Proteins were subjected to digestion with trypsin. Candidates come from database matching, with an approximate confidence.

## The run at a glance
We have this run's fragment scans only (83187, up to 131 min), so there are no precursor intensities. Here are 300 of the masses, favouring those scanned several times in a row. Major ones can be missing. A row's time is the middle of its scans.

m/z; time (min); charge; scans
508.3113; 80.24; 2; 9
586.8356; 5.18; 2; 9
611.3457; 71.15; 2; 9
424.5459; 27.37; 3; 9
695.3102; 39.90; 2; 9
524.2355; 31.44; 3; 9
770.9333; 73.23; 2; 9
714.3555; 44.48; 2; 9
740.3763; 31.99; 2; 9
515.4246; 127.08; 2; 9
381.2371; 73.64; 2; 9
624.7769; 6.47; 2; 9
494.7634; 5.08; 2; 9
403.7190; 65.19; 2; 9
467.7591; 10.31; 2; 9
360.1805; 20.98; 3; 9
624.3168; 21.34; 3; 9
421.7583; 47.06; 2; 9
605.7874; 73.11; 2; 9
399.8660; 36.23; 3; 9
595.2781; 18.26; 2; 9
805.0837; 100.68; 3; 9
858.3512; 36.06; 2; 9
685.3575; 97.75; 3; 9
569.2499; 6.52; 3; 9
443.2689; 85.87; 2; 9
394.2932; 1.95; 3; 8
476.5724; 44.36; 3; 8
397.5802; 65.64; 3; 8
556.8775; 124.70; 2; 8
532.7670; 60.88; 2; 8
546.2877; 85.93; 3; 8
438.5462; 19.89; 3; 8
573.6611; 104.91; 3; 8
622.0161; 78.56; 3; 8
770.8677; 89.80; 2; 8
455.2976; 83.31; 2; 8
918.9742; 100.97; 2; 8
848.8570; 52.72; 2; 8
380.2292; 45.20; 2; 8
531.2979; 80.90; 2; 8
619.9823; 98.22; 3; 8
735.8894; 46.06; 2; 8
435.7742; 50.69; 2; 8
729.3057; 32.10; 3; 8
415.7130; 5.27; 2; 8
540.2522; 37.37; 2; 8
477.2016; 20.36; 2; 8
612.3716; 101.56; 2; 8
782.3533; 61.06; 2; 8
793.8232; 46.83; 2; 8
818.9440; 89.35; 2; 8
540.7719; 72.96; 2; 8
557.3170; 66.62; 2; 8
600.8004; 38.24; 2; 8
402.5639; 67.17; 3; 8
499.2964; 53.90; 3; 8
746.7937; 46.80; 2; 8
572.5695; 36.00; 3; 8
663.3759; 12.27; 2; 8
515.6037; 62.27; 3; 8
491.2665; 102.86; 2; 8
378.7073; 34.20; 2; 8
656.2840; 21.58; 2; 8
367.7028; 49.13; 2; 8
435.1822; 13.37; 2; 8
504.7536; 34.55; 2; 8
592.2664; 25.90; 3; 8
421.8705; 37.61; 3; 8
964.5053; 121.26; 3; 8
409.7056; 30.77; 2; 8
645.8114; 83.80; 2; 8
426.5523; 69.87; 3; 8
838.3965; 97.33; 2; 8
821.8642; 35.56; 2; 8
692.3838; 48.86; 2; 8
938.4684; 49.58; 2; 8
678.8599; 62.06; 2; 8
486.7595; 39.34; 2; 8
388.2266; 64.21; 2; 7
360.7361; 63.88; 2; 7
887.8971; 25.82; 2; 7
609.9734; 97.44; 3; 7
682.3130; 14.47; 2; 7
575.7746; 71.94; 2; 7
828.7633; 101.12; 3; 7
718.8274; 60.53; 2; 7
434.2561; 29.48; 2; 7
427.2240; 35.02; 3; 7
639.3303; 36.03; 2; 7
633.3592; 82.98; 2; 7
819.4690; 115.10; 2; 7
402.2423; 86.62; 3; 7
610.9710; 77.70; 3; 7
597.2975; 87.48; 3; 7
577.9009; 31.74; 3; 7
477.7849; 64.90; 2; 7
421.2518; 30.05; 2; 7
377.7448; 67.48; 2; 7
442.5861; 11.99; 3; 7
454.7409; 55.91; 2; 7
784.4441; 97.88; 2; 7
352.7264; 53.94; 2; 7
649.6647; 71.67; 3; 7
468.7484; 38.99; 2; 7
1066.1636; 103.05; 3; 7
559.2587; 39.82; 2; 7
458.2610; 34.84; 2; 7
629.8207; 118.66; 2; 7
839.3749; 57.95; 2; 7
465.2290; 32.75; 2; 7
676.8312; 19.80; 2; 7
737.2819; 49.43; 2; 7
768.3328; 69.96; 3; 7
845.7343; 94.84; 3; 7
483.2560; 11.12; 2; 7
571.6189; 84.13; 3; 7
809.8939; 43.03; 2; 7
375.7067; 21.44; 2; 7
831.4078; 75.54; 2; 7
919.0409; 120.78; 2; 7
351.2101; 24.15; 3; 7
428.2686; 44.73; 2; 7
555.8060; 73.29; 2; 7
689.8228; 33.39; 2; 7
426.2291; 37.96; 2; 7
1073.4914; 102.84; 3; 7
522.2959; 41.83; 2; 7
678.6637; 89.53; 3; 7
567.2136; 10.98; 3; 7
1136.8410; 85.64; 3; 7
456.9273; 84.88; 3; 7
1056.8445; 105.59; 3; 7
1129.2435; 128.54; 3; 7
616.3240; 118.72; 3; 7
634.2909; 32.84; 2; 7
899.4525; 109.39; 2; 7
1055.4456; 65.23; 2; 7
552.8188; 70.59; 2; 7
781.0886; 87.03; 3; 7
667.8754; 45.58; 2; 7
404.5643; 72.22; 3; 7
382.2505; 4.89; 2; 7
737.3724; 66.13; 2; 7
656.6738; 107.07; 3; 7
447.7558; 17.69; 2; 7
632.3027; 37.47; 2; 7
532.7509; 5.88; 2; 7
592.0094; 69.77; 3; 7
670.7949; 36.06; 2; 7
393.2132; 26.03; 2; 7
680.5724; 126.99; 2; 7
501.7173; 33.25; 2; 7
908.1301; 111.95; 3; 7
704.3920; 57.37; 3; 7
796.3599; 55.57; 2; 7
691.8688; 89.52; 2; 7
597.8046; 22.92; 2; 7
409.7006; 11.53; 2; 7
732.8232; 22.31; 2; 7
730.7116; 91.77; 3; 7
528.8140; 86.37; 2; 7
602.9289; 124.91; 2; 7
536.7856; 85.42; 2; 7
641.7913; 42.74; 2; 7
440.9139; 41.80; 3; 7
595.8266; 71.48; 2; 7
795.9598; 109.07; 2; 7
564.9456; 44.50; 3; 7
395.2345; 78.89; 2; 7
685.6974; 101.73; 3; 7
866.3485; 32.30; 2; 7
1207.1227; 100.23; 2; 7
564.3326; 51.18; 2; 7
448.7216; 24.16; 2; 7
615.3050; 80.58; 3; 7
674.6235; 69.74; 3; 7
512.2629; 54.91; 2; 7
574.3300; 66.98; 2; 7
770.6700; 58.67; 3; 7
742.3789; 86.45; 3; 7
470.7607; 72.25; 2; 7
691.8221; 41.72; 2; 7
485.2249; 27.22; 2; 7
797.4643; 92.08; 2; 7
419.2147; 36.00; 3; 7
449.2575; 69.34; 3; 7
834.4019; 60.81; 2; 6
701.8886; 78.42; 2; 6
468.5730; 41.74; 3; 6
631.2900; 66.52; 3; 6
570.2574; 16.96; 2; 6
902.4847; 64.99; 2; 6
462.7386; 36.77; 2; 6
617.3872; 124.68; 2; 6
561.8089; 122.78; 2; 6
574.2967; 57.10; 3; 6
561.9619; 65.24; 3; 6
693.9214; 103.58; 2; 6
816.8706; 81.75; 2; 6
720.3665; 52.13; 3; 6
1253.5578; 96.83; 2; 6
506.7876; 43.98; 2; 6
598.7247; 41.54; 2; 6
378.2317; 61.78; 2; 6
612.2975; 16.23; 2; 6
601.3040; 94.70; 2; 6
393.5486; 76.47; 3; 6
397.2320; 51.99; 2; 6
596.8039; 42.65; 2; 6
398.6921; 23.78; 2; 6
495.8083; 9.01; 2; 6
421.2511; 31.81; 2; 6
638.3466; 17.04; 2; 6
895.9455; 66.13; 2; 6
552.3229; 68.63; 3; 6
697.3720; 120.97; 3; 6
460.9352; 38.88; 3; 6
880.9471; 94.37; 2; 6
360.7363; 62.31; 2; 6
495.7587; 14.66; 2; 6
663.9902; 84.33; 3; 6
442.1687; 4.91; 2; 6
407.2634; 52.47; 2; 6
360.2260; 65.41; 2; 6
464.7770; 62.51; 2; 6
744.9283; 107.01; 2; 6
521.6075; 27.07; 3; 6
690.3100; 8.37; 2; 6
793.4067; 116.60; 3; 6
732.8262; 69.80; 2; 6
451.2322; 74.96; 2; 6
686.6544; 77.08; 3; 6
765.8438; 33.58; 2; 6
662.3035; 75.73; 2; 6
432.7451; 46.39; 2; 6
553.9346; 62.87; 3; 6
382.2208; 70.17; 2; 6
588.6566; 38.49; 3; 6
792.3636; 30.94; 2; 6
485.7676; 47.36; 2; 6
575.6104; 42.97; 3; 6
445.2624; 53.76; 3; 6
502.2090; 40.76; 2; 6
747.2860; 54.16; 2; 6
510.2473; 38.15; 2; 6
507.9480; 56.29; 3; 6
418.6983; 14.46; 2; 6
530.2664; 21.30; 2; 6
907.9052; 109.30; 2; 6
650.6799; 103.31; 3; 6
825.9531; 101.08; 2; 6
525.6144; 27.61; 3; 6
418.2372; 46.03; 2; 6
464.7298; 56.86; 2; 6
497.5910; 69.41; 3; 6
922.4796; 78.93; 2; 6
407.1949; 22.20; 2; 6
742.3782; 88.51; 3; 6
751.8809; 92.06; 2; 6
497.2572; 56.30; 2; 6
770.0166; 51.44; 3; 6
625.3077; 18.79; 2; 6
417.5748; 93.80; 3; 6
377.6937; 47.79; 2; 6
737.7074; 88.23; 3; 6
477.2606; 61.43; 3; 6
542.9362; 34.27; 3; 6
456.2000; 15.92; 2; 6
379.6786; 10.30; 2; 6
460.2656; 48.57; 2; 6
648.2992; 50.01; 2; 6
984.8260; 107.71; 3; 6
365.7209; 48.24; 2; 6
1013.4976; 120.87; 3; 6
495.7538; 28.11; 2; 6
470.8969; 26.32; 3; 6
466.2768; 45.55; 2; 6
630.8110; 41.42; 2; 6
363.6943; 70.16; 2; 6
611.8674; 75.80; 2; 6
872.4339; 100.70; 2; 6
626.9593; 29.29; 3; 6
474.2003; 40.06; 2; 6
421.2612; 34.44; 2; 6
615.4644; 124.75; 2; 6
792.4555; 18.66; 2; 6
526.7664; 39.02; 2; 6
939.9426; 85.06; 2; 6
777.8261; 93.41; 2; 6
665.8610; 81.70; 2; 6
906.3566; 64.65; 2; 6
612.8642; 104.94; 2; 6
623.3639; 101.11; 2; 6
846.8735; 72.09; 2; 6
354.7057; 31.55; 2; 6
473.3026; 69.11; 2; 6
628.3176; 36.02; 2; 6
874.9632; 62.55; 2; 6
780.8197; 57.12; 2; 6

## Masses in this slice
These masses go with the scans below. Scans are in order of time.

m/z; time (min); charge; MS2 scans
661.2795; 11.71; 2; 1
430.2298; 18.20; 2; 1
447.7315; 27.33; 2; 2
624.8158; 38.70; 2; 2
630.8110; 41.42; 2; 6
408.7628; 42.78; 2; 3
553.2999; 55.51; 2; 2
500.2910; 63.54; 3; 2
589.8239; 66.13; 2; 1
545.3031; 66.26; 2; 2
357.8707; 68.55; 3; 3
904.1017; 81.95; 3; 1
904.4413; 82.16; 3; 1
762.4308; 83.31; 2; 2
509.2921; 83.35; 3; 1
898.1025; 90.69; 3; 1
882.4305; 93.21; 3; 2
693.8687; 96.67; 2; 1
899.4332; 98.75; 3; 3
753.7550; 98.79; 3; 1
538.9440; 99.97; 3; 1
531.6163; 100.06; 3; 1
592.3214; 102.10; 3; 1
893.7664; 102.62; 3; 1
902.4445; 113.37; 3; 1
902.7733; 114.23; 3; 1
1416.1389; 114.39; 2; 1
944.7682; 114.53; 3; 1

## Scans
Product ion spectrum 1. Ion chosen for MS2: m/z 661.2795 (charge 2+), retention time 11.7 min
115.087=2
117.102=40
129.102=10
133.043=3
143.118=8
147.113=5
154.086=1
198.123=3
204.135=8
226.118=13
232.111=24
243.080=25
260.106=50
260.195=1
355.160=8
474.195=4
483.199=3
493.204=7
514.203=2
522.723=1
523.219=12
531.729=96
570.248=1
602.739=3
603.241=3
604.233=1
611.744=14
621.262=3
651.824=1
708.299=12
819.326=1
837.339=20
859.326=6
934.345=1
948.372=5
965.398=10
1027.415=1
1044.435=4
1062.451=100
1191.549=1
Explained peaks:
- 147.113: y1
- 204.135: y2
- 493.204: y4
- 621.262: y5
- 708.299: y6
- 837.339: y7
- 965.398: y8
- 483.199: y8^2
- 1062.451: y9
- 531.729: y9^2
- 611.744: y10^2
- 260.106: b2
- 129.102: y1-H2O
- 604.233: y5-NH3
- 819.326: y7-H2O
- 948.372: y8-NH3
- 474.195: y8-H2O^2
- 1044.435: y9-H2O
- 522.723: y9-H2O^2
- 523.219: y9-NH3^2
- 602.739: y10-H2O^2
- 232.111: a2
- 198.123: int PQ-CO
- 226.118: int PQ
- 355.160: int PQE
- 570.248: int PQESQ
- 133.043: C(cam) immonium
- 603.241: y10-H2O^2 M+1
Best hit: VC[Carbamidomethyl]PQESQC[Carbamidomethyl]EGK
Posterior probability: 99%
Other contenders: none found

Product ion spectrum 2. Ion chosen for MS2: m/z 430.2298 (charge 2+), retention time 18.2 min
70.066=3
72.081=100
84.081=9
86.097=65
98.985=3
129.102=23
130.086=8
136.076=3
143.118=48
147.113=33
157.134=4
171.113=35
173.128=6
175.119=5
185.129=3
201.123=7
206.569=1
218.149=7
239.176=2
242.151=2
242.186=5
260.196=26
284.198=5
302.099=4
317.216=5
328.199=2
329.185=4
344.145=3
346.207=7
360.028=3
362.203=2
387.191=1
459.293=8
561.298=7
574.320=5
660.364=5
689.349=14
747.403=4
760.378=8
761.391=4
Explained peaks:
- 147.113: y1
- 218.149: y2
- 346.207: y3
- 459.293: y4
- 574.320: y5
- 689.349: y6
- 760.378: y7
- 171.113: b2
- 129.102: y1-H2O
- 130.086: y1-NH3
- 201.123: y2-NH3
- 328.199: y3-H2O
- 329.185: y3-NH3
- 143.118: a2
- 242.151: int IQ
- 302.099: int ADD
- 344.145: int DDI
- 72.081: V immonium
- 84.081: K-NH3 immonium
- 86.097: L/I immonium
Best hit: VADDIQAK
Posterior probability: 99%
Other contenders: none found
Further peaks fit a co-eluting peptide: ISVAQGASK (2+), giving y4 362.203, y6 561.298, y7 660.364, y8 747.403

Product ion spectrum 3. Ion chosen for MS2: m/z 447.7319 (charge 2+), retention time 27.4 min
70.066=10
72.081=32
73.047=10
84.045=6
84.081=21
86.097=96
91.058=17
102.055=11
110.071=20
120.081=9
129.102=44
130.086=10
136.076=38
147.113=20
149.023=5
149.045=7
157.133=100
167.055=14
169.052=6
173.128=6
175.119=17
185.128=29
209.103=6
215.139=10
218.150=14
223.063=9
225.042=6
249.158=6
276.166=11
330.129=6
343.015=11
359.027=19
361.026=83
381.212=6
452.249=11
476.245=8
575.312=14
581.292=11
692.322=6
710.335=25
Explained peaks:
- 147.113: y1
- 218.150: y2
- 381.212: y3
- 452.249: y4
- 581.292: y5
- 710.335: y6
- 185.128: b2
- 129.102: y1-H2O
- 130.086: y1-NH3
- 692.322: y6-H2O
- 157.133: a2
- 330.129: int EEA
- 84.045: E-H2O immonium
- 84.081: K-NH3 immonium
- 86.097: L/I immonium
- 102.055: E immonium
- 136.076: Y immonium
Best hit: AIEEAYAK
Posterior probability: 99%
Other contenders: none found

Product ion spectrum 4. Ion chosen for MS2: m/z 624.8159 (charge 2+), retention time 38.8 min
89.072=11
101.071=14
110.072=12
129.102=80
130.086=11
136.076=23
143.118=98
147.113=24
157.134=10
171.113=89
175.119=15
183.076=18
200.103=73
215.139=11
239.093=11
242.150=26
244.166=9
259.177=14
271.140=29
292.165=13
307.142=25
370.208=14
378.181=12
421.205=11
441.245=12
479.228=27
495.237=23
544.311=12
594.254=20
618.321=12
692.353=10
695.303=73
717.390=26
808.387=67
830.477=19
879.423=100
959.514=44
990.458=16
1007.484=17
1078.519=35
Explained peaks:
- 147.113: y1
- 307.142: y2
- 378.181: y3
- 479.228: y4
- 594.254: y5
- 695.303: y6
- 808.387: y7
- 879.423: y8
- 1007.484: y9
- 1078.519: y10
- 171.113: b2
- 242.150: b3
- 370.208: b4
- 441.245: b5
- 129.102: y1-H2O
- 130.086: y1-NH3
- 990.458: y9-NH3
- 495.237: y9-H2O^2
- 143.118: a2
- 200.103: int AQ
- 215.139: int IT
- 271.140: int AQA
- 101.071: Q immonium
Best hit: AVAQAITDTAC[Carbamidomethyl]K
Posterior probability: 99%
Other contenders: none found

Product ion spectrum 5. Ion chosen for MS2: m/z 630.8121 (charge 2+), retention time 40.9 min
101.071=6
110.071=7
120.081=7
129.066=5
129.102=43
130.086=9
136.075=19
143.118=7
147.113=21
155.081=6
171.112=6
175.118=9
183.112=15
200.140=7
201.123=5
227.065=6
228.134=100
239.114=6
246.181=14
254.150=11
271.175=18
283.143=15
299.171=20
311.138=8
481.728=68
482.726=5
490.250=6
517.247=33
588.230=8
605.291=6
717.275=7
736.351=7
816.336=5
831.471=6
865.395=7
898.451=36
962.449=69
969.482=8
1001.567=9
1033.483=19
Explained peaks:
- 147.113: y1
- 246.181: y2
- 490.250: y4
- 736.351: y6
- 865.395: y7
- 962.449: y8
- 481.728: y8^2
- 1033.483: y9
- 517.247: y9^2
- 129.066: b2
- 228.134: b3
- 299.171: b4
- 129.102: y1-H2O
- 130.086: y1-NH3
- 898.451: y8-CH4SO
- 969.482: y9-CH4SO
- 101.071: a2
- 200.140: a3
- 271.175: a4
- 143.118: int VA-CO
- 171.112: int VA
- 588.230: int PEM[Oxidation]VD
- 717.275: int PEM[Oxidation]VDE
Best hit: AGVAPEM[Oxidation]VDEVK
Posterior probability: 99%
Other contenders: none found

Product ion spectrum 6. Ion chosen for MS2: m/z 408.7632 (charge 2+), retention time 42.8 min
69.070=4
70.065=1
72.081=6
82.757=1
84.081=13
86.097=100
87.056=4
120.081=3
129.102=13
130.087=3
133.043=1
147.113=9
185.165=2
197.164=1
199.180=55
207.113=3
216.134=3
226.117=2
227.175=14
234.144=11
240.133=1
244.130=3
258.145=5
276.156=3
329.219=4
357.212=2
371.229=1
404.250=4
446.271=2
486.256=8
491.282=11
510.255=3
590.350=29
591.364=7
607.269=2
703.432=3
Explained peaks:
- 147.113: y1
- 234.144: y2
- 404.250: y4
- 491.282: y5
- 590.350: y6
- 703.432: y7
- 227.175: b2
- 129.102: y1-H2O
- 130.087: y1-NH3
- 216.134: y2-H2O
- 329.219: y3-H2O
- 199.180: a2
- 226.117: int VSG-H2O
- 240.133: int SGI-H2O
- 244.130: int VSG
- 258.145: int SGI
- 357.212: int IVSG
- 72.081: V immonium
- 84.081: K-NH3 immonium
- 86.097: L/I immonium
Best hit: IIVSGISK
Posterior probability: 95%
Other contenders: none found

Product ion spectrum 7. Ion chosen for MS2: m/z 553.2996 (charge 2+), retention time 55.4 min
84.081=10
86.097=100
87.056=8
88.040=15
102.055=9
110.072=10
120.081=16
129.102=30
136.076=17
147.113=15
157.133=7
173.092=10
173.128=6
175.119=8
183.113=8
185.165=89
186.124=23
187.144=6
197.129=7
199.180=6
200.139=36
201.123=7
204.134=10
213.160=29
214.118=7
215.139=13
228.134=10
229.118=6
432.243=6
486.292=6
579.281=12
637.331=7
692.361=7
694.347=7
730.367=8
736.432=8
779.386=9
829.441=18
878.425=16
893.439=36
Explained peaks:
- 147.113: y1
- 204.134: y2
- 432.243: y4
- 579.281: y5
- 692.361: y6
- 893.439: y8
- 213.160: b2
- 129.102: y1-H2O
- 186.124: y2-H2O
- 829.441: y8-CH4SO
- 185.165: a2
- 173.128: int SI-CO
- 183.113: int SI-H2O
- 201.123: int SI
- 214.118: int VN
- 229.118: int LD
- 84.081: K-NH3 immonium
- 86.097: L/I immonium
- 87.056: N immonium
- 88.040: D immonium
Best hit: LVNSIM[Oxidation]LDGK
Posterior probability: 99%
Other contenders: none found

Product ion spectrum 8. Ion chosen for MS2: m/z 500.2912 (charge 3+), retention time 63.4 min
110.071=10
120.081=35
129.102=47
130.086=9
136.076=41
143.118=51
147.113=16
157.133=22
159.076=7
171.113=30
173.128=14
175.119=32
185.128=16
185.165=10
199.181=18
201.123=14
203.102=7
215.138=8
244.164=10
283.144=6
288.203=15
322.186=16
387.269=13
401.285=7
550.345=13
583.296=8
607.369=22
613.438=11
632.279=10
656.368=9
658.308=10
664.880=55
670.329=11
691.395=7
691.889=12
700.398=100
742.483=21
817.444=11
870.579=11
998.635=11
Explained peaks:
- 175.119: y1
- 288.203: y2
- 387.269: y3
- 613.438: y5
- 742.483: y6
- 870.579: y7
- 998.635: y9
- 550.345: y10^2
- 607.369: y11^2
- 664.880: y12^2
- 700.398: y13^2
- 171.113: b2
- 656.368: y12-NH3^2
- 691.395: y13-H2O^2
- 691.889: y13-NH3^2
- 143.118: a2
- 159.076: int TG
Best hit: VADNTGAKELLVIR
Posterior probability: 99%
Other contenders: none found

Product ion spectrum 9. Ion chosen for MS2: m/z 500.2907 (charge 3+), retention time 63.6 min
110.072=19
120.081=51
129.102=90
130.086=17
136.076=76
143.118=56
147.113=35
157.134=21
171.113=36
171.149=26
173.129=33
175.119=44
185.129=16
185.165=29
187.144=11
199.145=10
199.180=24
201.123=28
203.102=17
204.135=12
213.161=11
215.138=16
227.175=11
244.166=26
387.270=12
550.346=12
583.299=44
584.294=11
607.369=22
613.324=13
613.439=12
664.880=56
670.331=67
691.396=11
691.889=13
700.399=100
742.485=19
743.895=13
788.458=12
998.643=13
The same precursor as scan 8 and at about the same time. Shared peaks include that scan's y3, y5, y6, y9, y10^2, y11^2, y12^2 and y13^2.
Explained peaks:
- 175.119: y1
- 387.270: y3
- 613.439: y5
- 742.485: y6
- 998.643: y9
- 550.346: y10^2
- 607.369: y11^2
- 664.880: y12^2
- 700.399: y13^2
- 171.113: b2
- 691.396: y13-H2O^2
- 691.889: y13-NH3^2
- 143.118: a2
Best hit: VADNTGAKELLVIR
Posterior probability: 99%
Other contenders: none found

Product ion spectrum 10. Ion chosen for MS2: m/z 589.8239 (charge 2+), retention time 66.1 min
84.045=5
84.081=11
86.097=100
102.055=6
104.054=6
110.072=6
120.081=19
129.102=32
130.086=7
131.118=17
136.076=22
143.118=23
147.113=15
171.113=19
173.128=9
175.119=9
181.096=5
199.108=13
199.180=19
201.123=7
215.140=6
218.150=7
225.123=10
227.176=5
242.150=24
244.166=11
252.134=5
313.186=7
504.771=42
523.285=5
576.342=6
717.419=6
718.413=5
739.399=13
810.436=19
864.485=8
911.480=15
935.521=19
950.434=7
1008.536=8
Explained peaks:
- 147.113: y1
- 218.150: y2
- 739.399: y7
- 810.436: y8
- 911.480: y9
- 1008.536: y10
- 504.771: y10^2
- 171.113: b2
- 129.102: y1-H2O
- 130.086: y1-NH3
- 201.123: y2-NH3
- 143.118: a2
- 181.096: int PT-H2O
- 199.108: int PT
- 84.081: K-NH3 immonium
- 86.097: L/I immonium
- 136.076: Y immonium
Best hit: GLPTAYSIASAK
Posterior probability: 99%
Other contenders: none found

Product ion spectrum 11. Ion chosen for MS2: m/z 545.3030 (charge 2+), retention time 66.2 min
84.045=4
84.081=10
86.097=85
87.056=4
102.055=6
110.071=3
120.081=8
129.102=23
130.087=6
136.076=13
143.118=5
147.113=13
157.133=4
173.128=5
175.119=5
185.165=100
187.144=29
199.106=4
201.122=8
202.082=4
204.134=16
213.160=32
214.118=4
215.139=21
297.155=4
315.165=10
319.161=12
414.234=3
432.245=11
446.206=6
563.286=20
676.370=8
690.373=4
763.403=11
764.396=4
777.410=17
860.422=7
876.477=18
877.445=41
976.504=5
Compared with scan 7, this peptide measures about 15.99 Da lighter. Recurring here: that scan's b2, y1, y2 and y4. Shifted by that mass: scan 7's y5 to 563.286, y6 to 676.370, y8 to 877.445.
Explained peaks:
- 147.113: y1
- 204.134: y2
- 319.161: y3
- 432.245: y4
- 563.286: y5
- 676.370: y6
- 763.403: y7
- 877.445: y8
- 976.504: y9
- 213.160: b2
- 414.234: b4
- 129.102: y1-H2O
- 130.087: y1-NH3
- 860.422: y8-NH3
- 185.165: a2
- 173.128: int SI-CO
- 201.122: int SI
- 202.082: int NS
- 214.118: int VN
- 297.155: int NSI-H2O
- 315.165: int NSI
- 446.206: int NSIM
- 84.081: K-NH3 immonium
- 86.097: L/I immonium
- 87.056: N immonium
Best hit: LVNSIMLDGK
Posterior probability: 99%
Other contenders: none found

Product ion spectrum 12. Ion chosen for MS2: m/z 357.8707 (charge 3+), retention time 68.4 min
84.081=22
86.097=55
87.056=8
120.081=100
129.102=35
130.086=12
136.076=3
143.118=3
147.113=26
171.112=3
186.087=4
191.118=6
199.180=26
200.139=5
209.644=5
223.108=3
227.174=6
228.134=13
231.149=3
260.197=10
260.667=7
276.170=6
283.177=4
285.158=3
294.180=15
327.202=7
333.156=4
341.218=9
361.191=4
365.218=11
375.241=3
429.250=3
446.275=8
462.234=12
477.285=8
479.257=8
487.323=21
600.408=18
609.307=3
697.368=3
Explained peaks:
- 147.113: y1
- 294.180: y2
- 365.218: y3
- 479.257: y4
- 697.368: y6
- 276.170: b2
- 375.241: b3
- 446.275: b4
- 129.102: y1-H2O
- 130.086: y1-NH3
- 462.234: y4-NH3
- 609.307: y5-NH3
- 429.250: b4-NH3
- 143.118: int VA-CO
- 171.112: int VA
- 186.087: int NA
- 333.156: int AFN
- 84.081: K-NH3 immonium
- 87.056: N immonium
- 120.081: F immonium
Best hit: FKVAFNAFK
Posterior probability: 99%
Other contenders: none found

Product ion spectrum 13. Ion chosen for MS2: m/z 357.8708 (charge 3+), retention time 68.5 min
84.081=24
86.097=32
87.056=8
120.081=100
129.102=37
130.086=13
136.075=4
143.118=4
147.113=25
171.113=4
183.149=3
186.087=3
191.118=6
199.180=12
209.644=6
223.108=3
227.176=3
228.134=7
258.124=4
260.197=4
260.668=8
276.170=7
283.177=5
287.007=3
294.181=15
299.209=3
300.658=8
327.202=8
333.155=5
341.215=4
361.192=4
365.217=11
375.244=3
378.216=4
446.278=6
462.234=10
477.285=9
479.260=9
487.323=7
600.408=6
The same precursor as scan 12 and at about the same time. Shared peaks include that scan's b2, b4, y1, y2, y3 and y4.
Explained peaks:
- 147.113: y1
- 294.181: y2
- 365.217: y3
- 479.260: y4
- 276.170: b2
- 446.278: b4
- 129.102: y1-H2O
- 130.086: y1-NH3
- 462.234: y4-NH3
- 143.118: int VA-CO
- 171.113: int VA
- 186.087: int NA
- 299.209: int KVA
- 333.155: int AFN
- 84.081: K-NH3 immonium
- 87.056: N immonium
- 120.081: F immonium
Best hit: FKVAFNAFK
Posterior probability: 99%
Other contenders: none found

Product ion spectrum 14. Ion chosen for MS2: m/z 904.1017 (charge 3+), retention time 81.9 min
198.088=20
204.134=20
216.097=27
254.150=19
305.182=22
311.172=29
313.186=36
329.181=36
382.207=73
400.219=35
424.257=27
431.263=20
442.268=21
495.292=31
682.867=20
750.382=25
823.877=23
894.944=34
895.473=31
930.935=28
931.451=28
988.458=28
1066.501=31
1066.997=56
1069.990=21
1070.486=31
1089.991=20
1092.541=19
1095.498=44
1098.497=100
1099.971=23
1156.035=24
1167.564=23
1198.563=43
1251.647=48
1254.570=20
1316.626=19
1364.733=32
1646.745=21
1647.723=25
Explained peaks:
- 305.182: y3
- 750.382: y7
- 1092.541: y10
- 1316.626: y12
- 1646.745: y16
- 823.877: y16^2
- 930.935: y18^2
- 988.458: y19^2
- 1069.990: y20^2
- 1098.497: y21^2
- 1198.563: y23^2
- 313.186: b3
- 400.219: b4
- 1066.501: y21-CH4SO^2
- 1089.991: y21-NH3^2
- 382.207: b4-H2O
- 495.292: b5-H2O
- 931.451: b9-H2O
- 198.088: int QS-H2O
- 216.097: int QS
- 311.172: int LQS-H2O
- 329.181: int LQS
- 442.268: int LQSI
- 1066.997: y21-CH4SO^2 M+1
- 1070.486: y20^2 M+1
Best hit: ALQSIGYDTIASGDSHNDLGM[Oxidation]IQASK via the M+2 peak
Posterior probability: 90%
Other contenders: none found

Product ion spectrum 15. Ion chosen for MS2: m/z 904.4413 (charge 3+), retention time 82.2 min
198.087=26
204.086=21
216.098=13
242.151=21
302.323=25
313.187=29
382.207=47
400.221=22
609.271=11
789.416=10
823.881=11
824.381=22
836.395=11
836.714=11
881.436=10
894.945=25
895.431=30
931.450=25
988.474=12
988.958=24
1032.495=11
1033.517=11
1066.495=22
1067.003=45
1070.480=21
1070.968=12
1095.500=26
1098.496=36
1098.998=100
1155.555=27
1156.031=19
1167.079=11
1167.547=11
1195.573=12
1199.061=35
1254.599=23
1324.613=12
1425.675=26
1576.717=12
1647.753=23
Explained peaks:
- 1576.717: y15
- 1647.753: y16
- 824.381: y16^2
- 931.450: y18^2
- 988.958: y19^2
- 1070.480: y20^2
- 1098.998: y21^2
- 1155.555: y22^2
- 1199.061: y23^2
- 313.187: b3
- 400.221: b4
- 1425.675: y14-CH4SO
- 1067.003: y21-CH4SO^2
- 1254.599: y24-NH3^2
- 382.207: b4-H2O
- 198.087: int QS-H2O
- 216.098: int QS
- 242.151: int LQ
Best hit: ALQSIGYDTIASGDSHN[Deamidated]DLGM[Oxidation]IQASK via the M+2 peak
Posterior probability: 70%
Other contenders: ALQSIGYDTIASGDSHNDLGM[Oxidation]IQ[Deamidated]ASK via the M+2 peak, 15%

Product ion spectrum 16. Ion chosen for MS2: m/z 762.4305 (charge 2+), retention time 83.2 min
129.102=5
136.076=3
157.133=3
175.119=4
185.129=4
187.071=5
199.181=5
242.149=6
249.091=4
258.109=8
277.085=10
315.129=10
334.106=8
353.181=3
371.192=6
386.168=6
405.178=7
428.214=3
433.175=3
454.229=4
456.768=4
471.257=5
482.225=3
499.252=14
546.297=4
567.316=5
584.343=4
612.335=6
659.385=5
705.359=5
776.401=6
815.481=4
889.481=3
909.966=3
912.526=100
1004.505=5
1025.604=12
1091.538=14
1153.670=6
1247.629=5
Explained peaks:
- 175.119: y1
- 546.297: y5
- 659.385: y6
- 815.481: y8
- 912.526: y9
- 456.768: y9^2
- 1025.604: y10
- 1153.670: y11
- 185.129: b2
- 242.149: b3
- 371.192: b4
- 499.252: b5
- 612.335: b6
- 353.181: b4-H2O
- 482.225: b5-NH3
- 157.133: a2
- 471.257: a5
- 584.343: a6
- 187.071: int GE
- 258.109: int EQ
- 315.129: int GEQ
- 386.168: int AGEQ
- 428.214: int GEQL
Best hit: IAGEQLPGVINVSAR
Posterior probability: 99%
Other contenders: none found
Further peaks fit a co-eluting peptide: M[Oxidation]EGVSDIAGIDAAMK (2+), giving b2 277.085, b3 334.106, b4 433.175, y7 705.359, y8 776.401, y9 889.481, y10 1004.505, y11 1091.538, y13 1247.629

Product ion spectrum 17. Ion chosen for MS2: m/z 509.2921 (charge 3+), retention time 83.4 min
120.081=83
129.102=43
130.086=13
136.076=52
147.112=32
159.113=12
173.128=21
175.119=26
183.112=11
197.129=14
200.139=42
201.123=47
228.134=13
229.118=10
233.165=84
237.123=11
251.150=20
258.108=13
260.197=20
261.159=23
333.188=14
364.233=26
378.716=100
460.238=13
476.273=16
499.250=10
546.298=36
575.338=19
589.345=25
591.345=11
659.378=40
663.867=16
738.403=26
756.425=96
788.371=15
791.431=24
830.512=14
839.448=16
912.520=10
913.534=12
Explained peaks:
- 175.119: y1
- 333.188: y3
- 546.298: y5
- 659.378: y6
- 912.520: y9
- 499.250: b5
Best hit: IAGEQLPGVINVSAR via the M+2 peak
Posterior probability: 90%
Other contenders: none found

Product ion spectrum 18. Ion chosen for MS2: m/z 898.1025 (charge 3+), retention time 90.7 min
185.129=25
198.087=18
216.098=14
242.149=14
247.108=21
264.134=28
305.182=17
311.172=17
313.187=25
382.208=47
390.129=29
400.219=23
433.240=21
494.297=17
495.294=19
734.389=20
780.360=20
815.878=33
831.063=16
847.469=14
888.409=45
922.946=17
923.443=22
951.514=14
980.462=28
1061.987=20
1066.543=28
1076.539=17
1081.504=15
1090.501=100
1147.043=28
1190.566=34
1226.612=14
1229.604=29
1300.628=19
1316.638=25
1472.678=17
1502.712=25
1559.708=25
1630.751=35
Explained peaks:
- 305.182: y3
- 433.240: y4
- 734.389: y7
- 847.469: y8
- 1076.539: y10
- 1300.628: y12
- 1472.678: y14
- 1559.708: y15
- 780.360: y15^2
- 1630.751: y16
- 815.878: y16^2
- 922.946: y18^2
- 980.462: y19^2
- 1061.987: y20^2
- 1090.501: y21^2
- 1147.043: y22^2
- 1190.566: y23^2
- 185.129: b2
- 313.187: b3
- 400.219: b4
- 1081.504: y21-H2O^2
- 382.208: b4-H2O
- 495.294: b5-H2O
- 198.087: int QS-H2O
- 216.098: int QS
- 242.149: int LQ
- 923.443: y18^2 M+1
Best hit: ALQSIGYDTIASGDSHNDLGMIQASK
Posterior probability: 99%
Other contenders: none found

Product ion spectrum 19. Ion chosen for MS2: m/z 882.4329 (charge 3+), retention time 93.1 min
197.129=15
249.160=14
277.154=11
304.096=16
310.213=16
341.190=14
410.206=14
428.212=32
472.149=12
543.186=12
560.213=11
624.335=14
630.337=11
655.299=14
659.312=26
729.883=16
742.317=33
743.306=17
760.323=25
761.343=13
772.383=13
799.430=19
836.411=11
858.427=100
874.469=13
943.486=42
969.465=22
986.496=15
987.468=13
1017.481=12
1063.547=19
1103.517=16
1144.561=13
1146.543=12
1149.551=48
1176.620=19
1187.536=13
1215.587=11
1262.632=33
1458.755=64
Explained peaks:
- 341.190: y3
- 630.337: y6
- 858.427: y8
- 986.496: y9
- 1149.551: y10
- 1262.632: y11
- 1458.755: y13
- 729.883: y13^2
- 943.486: y17^2
- 304.096: b3
- 560.213: b6
- 760.323: b8
- 1187.536: b12
- 969.465: y9-NH3
- 472.149: b5-NH3
- 543.186: b6-NH3
- 742.317: b8-H2O
- 743.306: b8-NH3
- 197.129: int PV
- 249.160: int LY-CO
- 277.154: int LY
- 310.213: int PVL
- 428.212: int PTTQ
- 624.335: int PTTQPV
- 655.299: int PMFAAH
Best hit: MGDANASIPTTQPVLYQPMFAAHGK
Posterior probability: 90%
Other contenders: none found

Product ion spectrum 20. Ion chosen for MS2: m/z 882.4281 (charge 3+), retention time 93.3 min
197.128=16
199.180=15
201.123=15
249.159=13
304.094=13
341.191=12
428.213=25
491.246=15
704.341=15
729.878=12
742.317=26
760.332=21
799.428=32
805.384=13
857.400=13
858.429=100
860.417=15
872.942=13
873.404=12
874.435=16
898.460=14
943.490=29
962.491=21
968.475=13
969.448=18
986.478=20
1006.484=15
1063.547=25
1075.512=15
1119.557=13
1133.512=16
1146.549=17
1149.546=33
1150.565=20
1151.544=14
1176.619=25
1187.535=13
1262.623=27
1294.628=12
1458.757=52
The same precursor as scan 19 and at about the same time. Recurring here: scan 19's y3, y8, y9, y10, y11, y13, y13^2 and y17^2.
Explained peaks:
- 341.191: y3
- 858.429: y8
- 986.478: y9
- 1149.546: y10
- 1262.623: y11
- 1458.757: y13
- 729.878: y13^2
- 943.490: y17^2
- 304.094: b3
- 760.332: b8
- 1187.535: b12
- 969.448: y9-NH3
- 742.317: b8-H2O
- 197.128: int PV
- 201.123: int SI
- 428.213: int PTTQ
Best hit: MGDANASIPTTQPVLYQPMFAAHGK
Posterior probability: 90%
Other contenders: none found

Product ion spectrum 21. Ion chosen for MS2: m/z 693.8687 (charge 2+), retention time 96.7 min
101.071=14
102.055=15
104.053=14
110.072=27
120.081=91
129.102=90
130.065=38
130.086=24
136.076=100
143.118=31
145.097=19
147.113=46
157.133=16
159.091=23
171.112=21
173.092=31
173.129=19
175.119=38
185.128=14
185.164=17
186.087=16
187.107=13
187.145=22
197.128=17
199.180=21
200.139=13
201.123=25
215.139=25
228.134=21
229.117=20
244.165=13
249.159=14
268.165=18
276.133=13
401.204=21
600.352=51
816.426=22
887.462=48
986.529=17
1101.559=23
Explained peaks:
- 147.113: y1
- 600.352: y5
- 816.426: y7
- 887.462: y8
- 986.529: y9
- 1101.559: y10
- 173.092: b2
- 401.204: b4
- 129.102: y1-H2O
- 130.086: y1-NH3
- 268.165: b3-H2O
- 145.097: a2
- 159.091: W immonium
Best hit: ATLDVATDPWGIK
Posterior probability: 99%
Other contenders: none found

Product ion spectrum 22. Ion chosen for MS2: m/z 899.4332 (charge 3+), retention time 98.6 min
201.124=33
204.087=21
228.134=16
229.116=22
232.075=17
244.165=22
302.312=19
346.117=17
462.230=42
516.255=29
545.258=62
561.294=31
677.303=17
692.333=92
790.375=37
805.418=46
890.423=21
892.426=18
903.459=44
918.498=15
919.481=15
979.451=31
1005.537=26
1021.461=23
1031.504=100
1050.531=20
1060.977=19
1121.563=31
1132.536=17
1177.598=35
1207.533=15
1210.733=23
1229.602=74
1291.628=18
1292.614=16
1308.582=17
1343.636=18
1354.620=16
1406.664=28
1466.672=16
Explained peaks:
- 545.258: y5
- 692.333: y6
- 805.418: y7
- 1031.504: y9
- 516.255: y9^2
- 1132.536: y10
- 1229.602: y11
- 1343.636: y12
- 677.303: b6
- 790.375: b7
- 903.459: b8
- 1050.531: b9
- 1121.563: b10
- 561.294: b10^2
- 1466.672: b13
- 201.124: y2-NH3
- 232.075: int AC[Carbamidomethyl]
- 346.117: int C[Carbamidomethyl]AN
Best hit: TM[Oxidation]NKDAIIFAC[Carbamidomethyl]ANPTPEIFPDDAK via the M+1 peak
Posterior probability: 99%
Other contenders: none found

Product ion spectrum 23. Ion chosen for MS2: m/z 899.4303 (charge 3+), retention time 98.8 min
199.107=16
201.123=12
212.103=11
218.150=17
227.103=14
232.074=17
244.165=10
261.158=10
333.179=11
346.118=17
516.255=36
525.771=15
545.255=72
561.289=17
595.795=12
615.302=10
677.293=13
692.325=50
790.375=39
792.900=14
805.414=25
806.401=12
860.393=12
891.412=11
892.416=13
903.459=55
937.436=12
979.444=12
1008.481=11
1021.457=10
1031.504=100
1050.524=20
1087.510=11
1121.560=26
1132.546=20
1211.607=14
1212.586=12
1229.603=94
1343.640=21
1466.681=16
Explained peaks:
- 218.150: y2
- 333.179: y3
- 545.255: y5
- 692.325: y6
- 805.414: y7
- 1031.504: y9
- 516.255: y9^2
- 1132.546: y10
- 1229.603: y11
- 615.302: y11^2
- 1343.640: y12
- 677.293: b6
- 790.375: b7
- 903.459: b8
- 1050.524: b9
- 525.771: b9^2
- 1121.560: b10
- 561.289: b10^2
- 1466.681: b13
- 201.123: y2-NH3
- 1211.607: y11-H2O
- 1212.586: y11-NH3
- 937.436: b17-NH3^2
- 199.107: int PT
- 212.103: int NP
- 227.103: int PE
- 232.074: int AC[Carbamidomethyl]
- 261.158: int IF
- 346.118: int C[Carbamidomethyl]AN
Best hit: TM[Oxidation]NKDAIIFAC[Carbamidomethyl]ANPTPEIFPDDAK via the M+1 peak
Posterior probability: 99%
Other contenders: none found

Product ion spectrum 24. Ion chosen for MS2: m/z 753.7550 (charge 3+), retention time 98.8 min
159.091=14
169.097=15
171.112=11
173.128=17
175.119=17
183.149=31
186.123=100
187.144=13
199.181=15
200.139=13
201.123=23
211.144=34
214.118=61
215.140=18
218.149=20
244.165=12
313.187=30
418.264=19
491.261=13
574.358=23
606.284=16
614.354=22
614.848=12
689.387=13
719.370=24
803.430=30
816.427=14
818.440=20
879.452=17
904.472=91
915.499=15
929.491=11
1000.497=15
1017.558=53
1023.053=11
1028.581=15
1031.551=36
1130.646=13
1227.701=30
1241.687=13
Explained peaks:
- 218.149: y2
- 418.264: y4
- 574.358: y6
- 689.387: y7
- 803.430: y8
- 904.472: y9
- 1017.558: y10
- 1130.646: y11
- 1227.701: y12
- 614.354: y12^2
- 1023.053: y20^2
- 214.118: b2
- 313.187: b3
- 1031.551: b10
- 1241.687: b12
- 200.139: y2-H2O
- 201.123: y2-NH3
- 186.123: a2
- 169.097: int AP
- 183.149: int PL-CO
- 187.144: int IT-CO
- 211.144: int PL
- 215.140: int IT
Best hit: NVVLDKSFGAPLITNDGVSIAK via the M+1 peak
Posterior probability: 99%
Other contenders: none found

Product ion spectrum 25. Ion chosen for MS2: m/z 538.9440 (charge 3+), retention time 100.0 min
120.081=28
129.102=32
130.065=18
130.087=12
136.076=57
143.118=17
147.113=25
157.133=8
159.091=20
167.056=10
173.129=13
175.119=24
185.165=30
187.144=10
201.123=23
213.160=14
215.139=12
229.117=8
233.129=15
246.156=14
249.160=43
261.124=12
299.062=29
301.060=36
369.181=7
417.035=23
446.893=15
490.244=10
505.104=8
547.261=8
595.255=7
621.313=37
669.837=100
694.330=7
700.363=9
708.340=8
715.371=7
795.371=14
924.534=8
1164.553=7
Explained peaks:
- 175.119: y1
- 715.371: y7
- 490.244: y9^2
- 621.313: y11^2
- 669.837: y12^2
- 446.893: y12^3
- 249.160: a2
- 136.076: Y immonium
Best hit: YLPYVIEPSLGADR, carrying a sodium ion in place of a proton (+21.982 Da) at an undetermined site
Posterior probability: 20%
Other contenders: YIPYVIEPSLGADR plus a sodium ion in place of a proton (+21.982 Da), site not determined, 20%; LVC[Carbamidomethyl]DARSPHSSTGVK via the M+1 peak, 5%

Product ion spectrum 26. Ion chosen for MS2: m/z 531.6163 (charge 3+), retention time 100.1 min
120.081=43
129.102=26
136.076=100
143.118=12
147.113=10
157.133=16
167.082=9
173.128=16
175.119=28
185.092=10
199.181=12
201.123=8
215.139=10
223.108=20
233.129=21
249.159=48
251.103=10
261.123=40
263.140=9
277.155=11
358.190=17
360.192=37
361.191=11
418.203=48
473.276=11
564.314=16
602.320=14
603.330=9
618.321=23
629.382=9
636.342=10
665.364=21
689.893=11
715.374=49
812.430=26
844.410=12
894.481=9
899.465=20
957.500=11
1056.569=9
Explained peaks:
- 175.119: y1
- 418.203: y4
- 618.321: y6
- 715.374: y7
- 358.190: y7^2
- 844.410: y8
- 957.500: y9
- 1056.569: y10
- 277.155: b2
- 636.342: b5
- 249.159: a2
- 167.082: int PS-H2O
- 173.128: int SL-CO
- 185.092: int PS
- 201.123: int SL
- 233.129: int PY-CO
- 261.123: int PY
- 263.140: int YV
- 360.192: int PYV
- 473.276: int LPYV
- 602.320: int PYVIE
- 136.076: Y immonium
Best hit: YLPYVIEPSLGADR
Posterior probability: 50%
Other contenders: YIPYVIEPSLGADR, 50%
The I/L forms fit the peaks equally well.

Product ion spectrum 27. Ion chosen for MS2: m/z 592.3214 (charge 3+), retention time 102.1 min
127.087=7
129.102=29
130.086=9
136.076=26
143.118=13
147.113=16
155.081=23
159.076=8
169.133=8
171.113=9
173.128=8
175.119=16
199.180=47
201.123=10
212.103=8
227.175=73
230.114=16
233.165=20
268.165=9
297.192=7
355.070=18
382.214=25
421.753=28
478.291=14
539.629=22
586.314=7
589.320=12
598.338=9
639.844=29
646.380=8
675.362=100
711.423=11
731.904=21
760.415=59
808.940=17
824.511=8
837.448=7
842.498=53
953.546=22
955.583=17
Explained peaks:
- 175.119: y1
- 478.291: y3
- 382.214: y6^2
- 589.320: y10^2
- 639.844: y11^2
- 675.362: y12^2
- 760.415: y14^2
- 808.940: y15^2
- 539.629: y15^3
- 837.448: y16^2
- 159.076: b2
- 586.314: p-H2O^3
- 268.165: int PAV
Best hit: TGPAVATSLVDLGDRFR
Posterior probability: 99%
Other contenders: none found

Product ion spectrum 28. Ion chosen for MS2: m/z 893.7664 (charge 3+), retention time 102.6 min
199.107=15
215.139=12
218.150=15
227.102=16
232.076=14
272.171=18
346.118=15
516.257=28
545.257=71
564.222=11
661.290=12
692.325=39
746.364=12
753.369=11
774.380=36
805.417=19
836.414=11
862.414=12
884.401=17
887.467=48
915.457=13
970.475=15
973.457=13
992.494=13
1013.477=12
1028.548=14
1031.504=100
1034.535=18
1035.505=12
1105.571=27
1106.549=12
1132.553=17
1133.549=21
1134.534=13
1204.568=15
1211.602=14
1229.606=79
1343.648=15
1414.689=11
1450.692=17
Explained peaks:
- 218.150: y2
- 545.257: y5
- 692.325: y6
- 1031.504: y9
- 516.257: y9^2
- 1132.553: y10
- 1229.606: y11
- 1343.648: y12
- 1414.689: y13
- 774.380: b7
- 887.467: b8
- 1034.535: b9
- 1105.571: b10
- 1450.692: b13
- 1211.602: y11-H2O
- 199.107: int PT
- 227.102: int PE
- 232.076: int AC[Carbamidomethyl]
- 346.118: int C[Carbamidomethyl]AN
- 1133.549: y10 M+1
Best hit: TMNKDAIIFAC[Carbamidomethyl]ANPTPEIFPDDAK
Posterior probability: 99%
Other contenders: none found

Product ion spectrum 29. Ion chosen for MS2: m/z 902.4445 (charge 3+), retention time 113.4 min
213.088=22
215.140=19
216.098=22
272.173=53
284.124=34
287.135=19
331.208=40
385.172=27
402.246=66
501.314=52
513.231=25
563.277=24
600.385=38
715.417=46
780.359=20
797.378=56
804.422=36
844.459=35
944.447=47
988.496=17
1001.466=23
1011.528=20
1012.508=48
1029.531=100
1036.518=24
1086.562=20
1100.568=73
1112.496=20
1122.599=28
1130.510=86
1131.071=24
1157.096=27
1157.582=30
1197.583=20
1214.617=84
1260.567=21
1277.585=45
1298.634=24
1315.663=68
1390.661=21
Explained peaks:
- 331.208: y3
- 402.246: y4
- 501.314: y5
- 600.385: y6
- 715.417: y7
- 844.459: y8
- 1029.531: y10
- 1100.568: y11
- 1214.617: y12
- 1315.663: y13
- 1011.528: y19^2
- 213.088: b2
- 284.124: b3
- 385.172: b4
- 513.231: b6
- 797.378: b9
- 944.447: b10
- 1001.466: b11
- 1130.510: b12
- 1277.585: b13
- 1390.661: b14
- 1012.508: y10-NH3
- 1197.583: y12-NH3
- 1298.634: y13-NH3
- 780.359: b9-NH3
- 1112.496: b12-H2O
- 1260.567: b13-NH3
- 215.140: int LT
- 216.098: int TN
- 287.135: int TNA
Best hit: DPATGANGLFGEFLTNAQGEDVVAGVR
Posterior probability: 98%
Other contenders: none found

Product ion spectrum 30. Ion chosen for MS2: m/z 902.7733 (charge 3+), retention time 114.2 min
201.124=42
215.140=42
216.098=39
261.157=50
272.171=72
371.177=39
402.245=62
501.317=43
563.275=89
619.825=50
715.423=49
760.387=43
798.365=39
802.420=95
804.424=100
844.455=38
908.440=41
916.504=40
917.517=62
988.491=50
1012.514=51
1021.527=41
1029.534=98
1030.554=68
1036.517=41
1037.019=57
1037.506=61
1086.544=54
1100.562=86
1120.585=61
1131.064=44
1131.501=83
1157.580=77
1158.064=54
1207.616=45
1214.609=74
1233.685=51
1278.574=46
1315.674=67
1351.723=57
Compared with scan 29, the neutral mass is about 0.99 Da heavier. Shared peaks include that scan's y4, y5, y7, y8, y10, y11, y12 and y13. Moved by the same mass: scan 29's b9 to 798.365, b12 to 1131.501, b13 to 1278.574.
Explained peaks:
- 402.245: y4
- 501.317: y5
- 715.423: y7
- 844.455: y8
- 1029.534: y10
- 1100.562: y11
- 1214.609: y12
- 1315.674: y13
- 798.365: b9
- 1131.501: b12
- 1278.574: b13
- 1012.514: y10-NH3
Best hit: DPATGAN[Deamidated]GLFGEFLTNAQGEDVVAGVR
Posterior probability: 80%
Other contenders: none found

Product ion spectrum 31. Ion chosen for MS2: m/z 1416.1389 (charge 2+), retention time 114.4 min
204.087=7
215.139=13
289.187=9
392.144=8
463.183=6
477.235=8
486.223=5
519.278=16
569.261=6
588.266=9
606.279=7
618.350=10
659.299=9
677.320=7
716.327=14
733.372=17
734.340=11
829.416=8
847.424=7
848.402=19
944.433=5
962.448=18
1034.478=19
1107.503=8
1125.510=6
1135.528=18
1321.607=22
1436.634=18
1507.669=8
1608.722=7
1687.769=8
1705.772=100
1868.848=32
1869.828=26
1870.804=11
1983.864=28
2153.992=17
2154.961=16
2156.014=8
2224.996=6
Explained peaks:
- 289.187: y3
- 519.278: y5
- 618.350: y6
- 733.372: y7
- 848.402: y8
- 1034.478: y9
- 1135.528: y10
- 1321.607: y11
- 1436.634: y12
- 1507.669: y13
- 1608.722: y14
- 1705.772: y15
- 1868.848: y16
- 1983.864: y17
- 2224.996: y20
- 215.139: b2
- 477.235: b4
- 606.279: b5
- 677.320: b6
- 734.340: b7
- 847.424: b8
- 962.448: b9
- 1125.510: b10
- 1687.769: y15-H2O
- 588.266: b5-H2O
- 659.299: b6-H2O
- 716.327: b7-H2O
- 829.416: b8-H2O
- 944.433: b9-H2O
- 1107.503: b10-H2O
- 392.144: int FDE
- 463.183: int FDEA
Best hit: TLFDEAGLDYPTADWTWDDVTEAAK via the M+1 peak
Posterior probability: 99%
Other contenders: none found

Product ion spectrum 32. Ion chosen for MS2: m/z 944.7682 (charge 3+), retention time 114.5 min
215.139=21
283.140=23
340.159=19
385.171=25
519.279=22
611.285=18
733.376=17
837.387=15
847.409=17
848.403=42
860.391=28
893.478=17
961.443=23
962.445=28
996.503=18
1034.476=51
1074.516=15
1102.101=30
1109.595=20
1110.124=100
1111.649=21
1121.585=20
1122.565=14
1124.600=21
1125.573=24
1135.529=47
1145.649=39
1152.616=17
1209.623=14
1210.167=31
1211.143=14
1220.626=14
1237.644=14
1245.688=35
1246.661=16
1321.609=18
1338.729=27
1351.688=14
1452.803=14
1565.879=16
Explained peaks:
- 519.279: y5
- 733.376: y7
- 848.403: y8
- 1034.476: y9
- 1135.529: y10
- 1321.609: y11
- 215.139: b2
- 847.409: b8
- 962.445: b9
- 385.171: int PTAD
Best hit: TLFDEAGLDYPTADWTWDDVTEAAK via the M+2 peak
Posterior probability: 90%
Other contenders: none found

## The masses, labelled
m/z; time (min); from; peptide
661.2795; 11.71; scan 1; VC[Carbamidomethyl]PQESQC[Carbamidomethyl]EGK
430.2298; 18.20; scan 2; VADDIQAK
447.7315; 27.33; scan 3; AIEEAYAK
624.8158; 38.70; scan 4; AVAQAITDTAC[Carbamidomethyl]K
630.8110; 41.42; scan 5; AGVAPEM[Oxidation]VDEVK
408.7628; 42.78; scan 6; IIVSGISK
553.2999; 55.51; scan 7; LVNSIM[Oxidation]LDGK
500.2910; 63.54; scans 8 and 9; VADNTGAKELLVIR
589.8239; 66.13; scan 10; GLPTAYSIASAK
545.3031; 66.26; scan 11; LVNSIMLDGK
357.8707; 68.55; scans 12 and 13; FKVAFNAFK
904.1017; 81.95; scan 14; ALQSIGYDTIASGDSHNDLGM[Oxidation]IQASK via the M+2 peak
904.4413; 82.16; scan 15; ALQSIGYDTIASGDSHN[Deamidated]DLGM[Oxidation]IQASK via the M+2 peak (uncertain)
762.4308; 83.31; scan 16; IAGEQLPGVINVSAR
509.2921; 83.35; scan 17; IAGEQLPGVINVSAR via the M+2 peak
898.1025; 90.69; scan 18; ALQSIGYDTIASGDSHNDLGMIQASK
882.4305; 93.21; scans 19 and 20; MGDANASIPTTQPVLYQPMFAAHGK
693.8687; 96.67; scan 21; ATLDVATDPWGIK
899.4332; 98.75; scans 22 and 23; TM[Oxidation]NKDAIIFAC[Carbamidomethyl]ANPTPEIFPDDAK via the M+1 peak
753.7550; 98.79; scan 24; NVVLDKSFGAPLITNDGVSIAK via the M+1 peak
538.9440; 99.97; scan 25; YLPYVIEPSLGADR plus a sodium ion in place of a proton (+21.982 Da), site not determined (only a guess)
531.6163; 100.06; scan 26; YLPYVIEPSLGADR (I or L uncertain)
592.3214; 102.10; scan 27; TGPAVATSLVDLGDRFR
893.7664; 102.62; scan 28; TMNKDAIIFAC[Carbamidomethyl]ANPTPEIFPDDAK
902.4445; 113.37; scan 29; DPATGANGLFGEFLTNAQGEDVVAGVR
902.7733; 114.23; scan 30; DPATGAN[Deamidated]GLFGEFLTNAQGEDVVAGVR (uncertain)
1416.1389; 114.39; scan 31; TLFDEAGLDYPTADWTWDDVTEAAK via the M+1 peak
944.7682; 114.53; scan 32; TLFDEAGLDYPTADWTWDDVTEAAK via the M+2 peak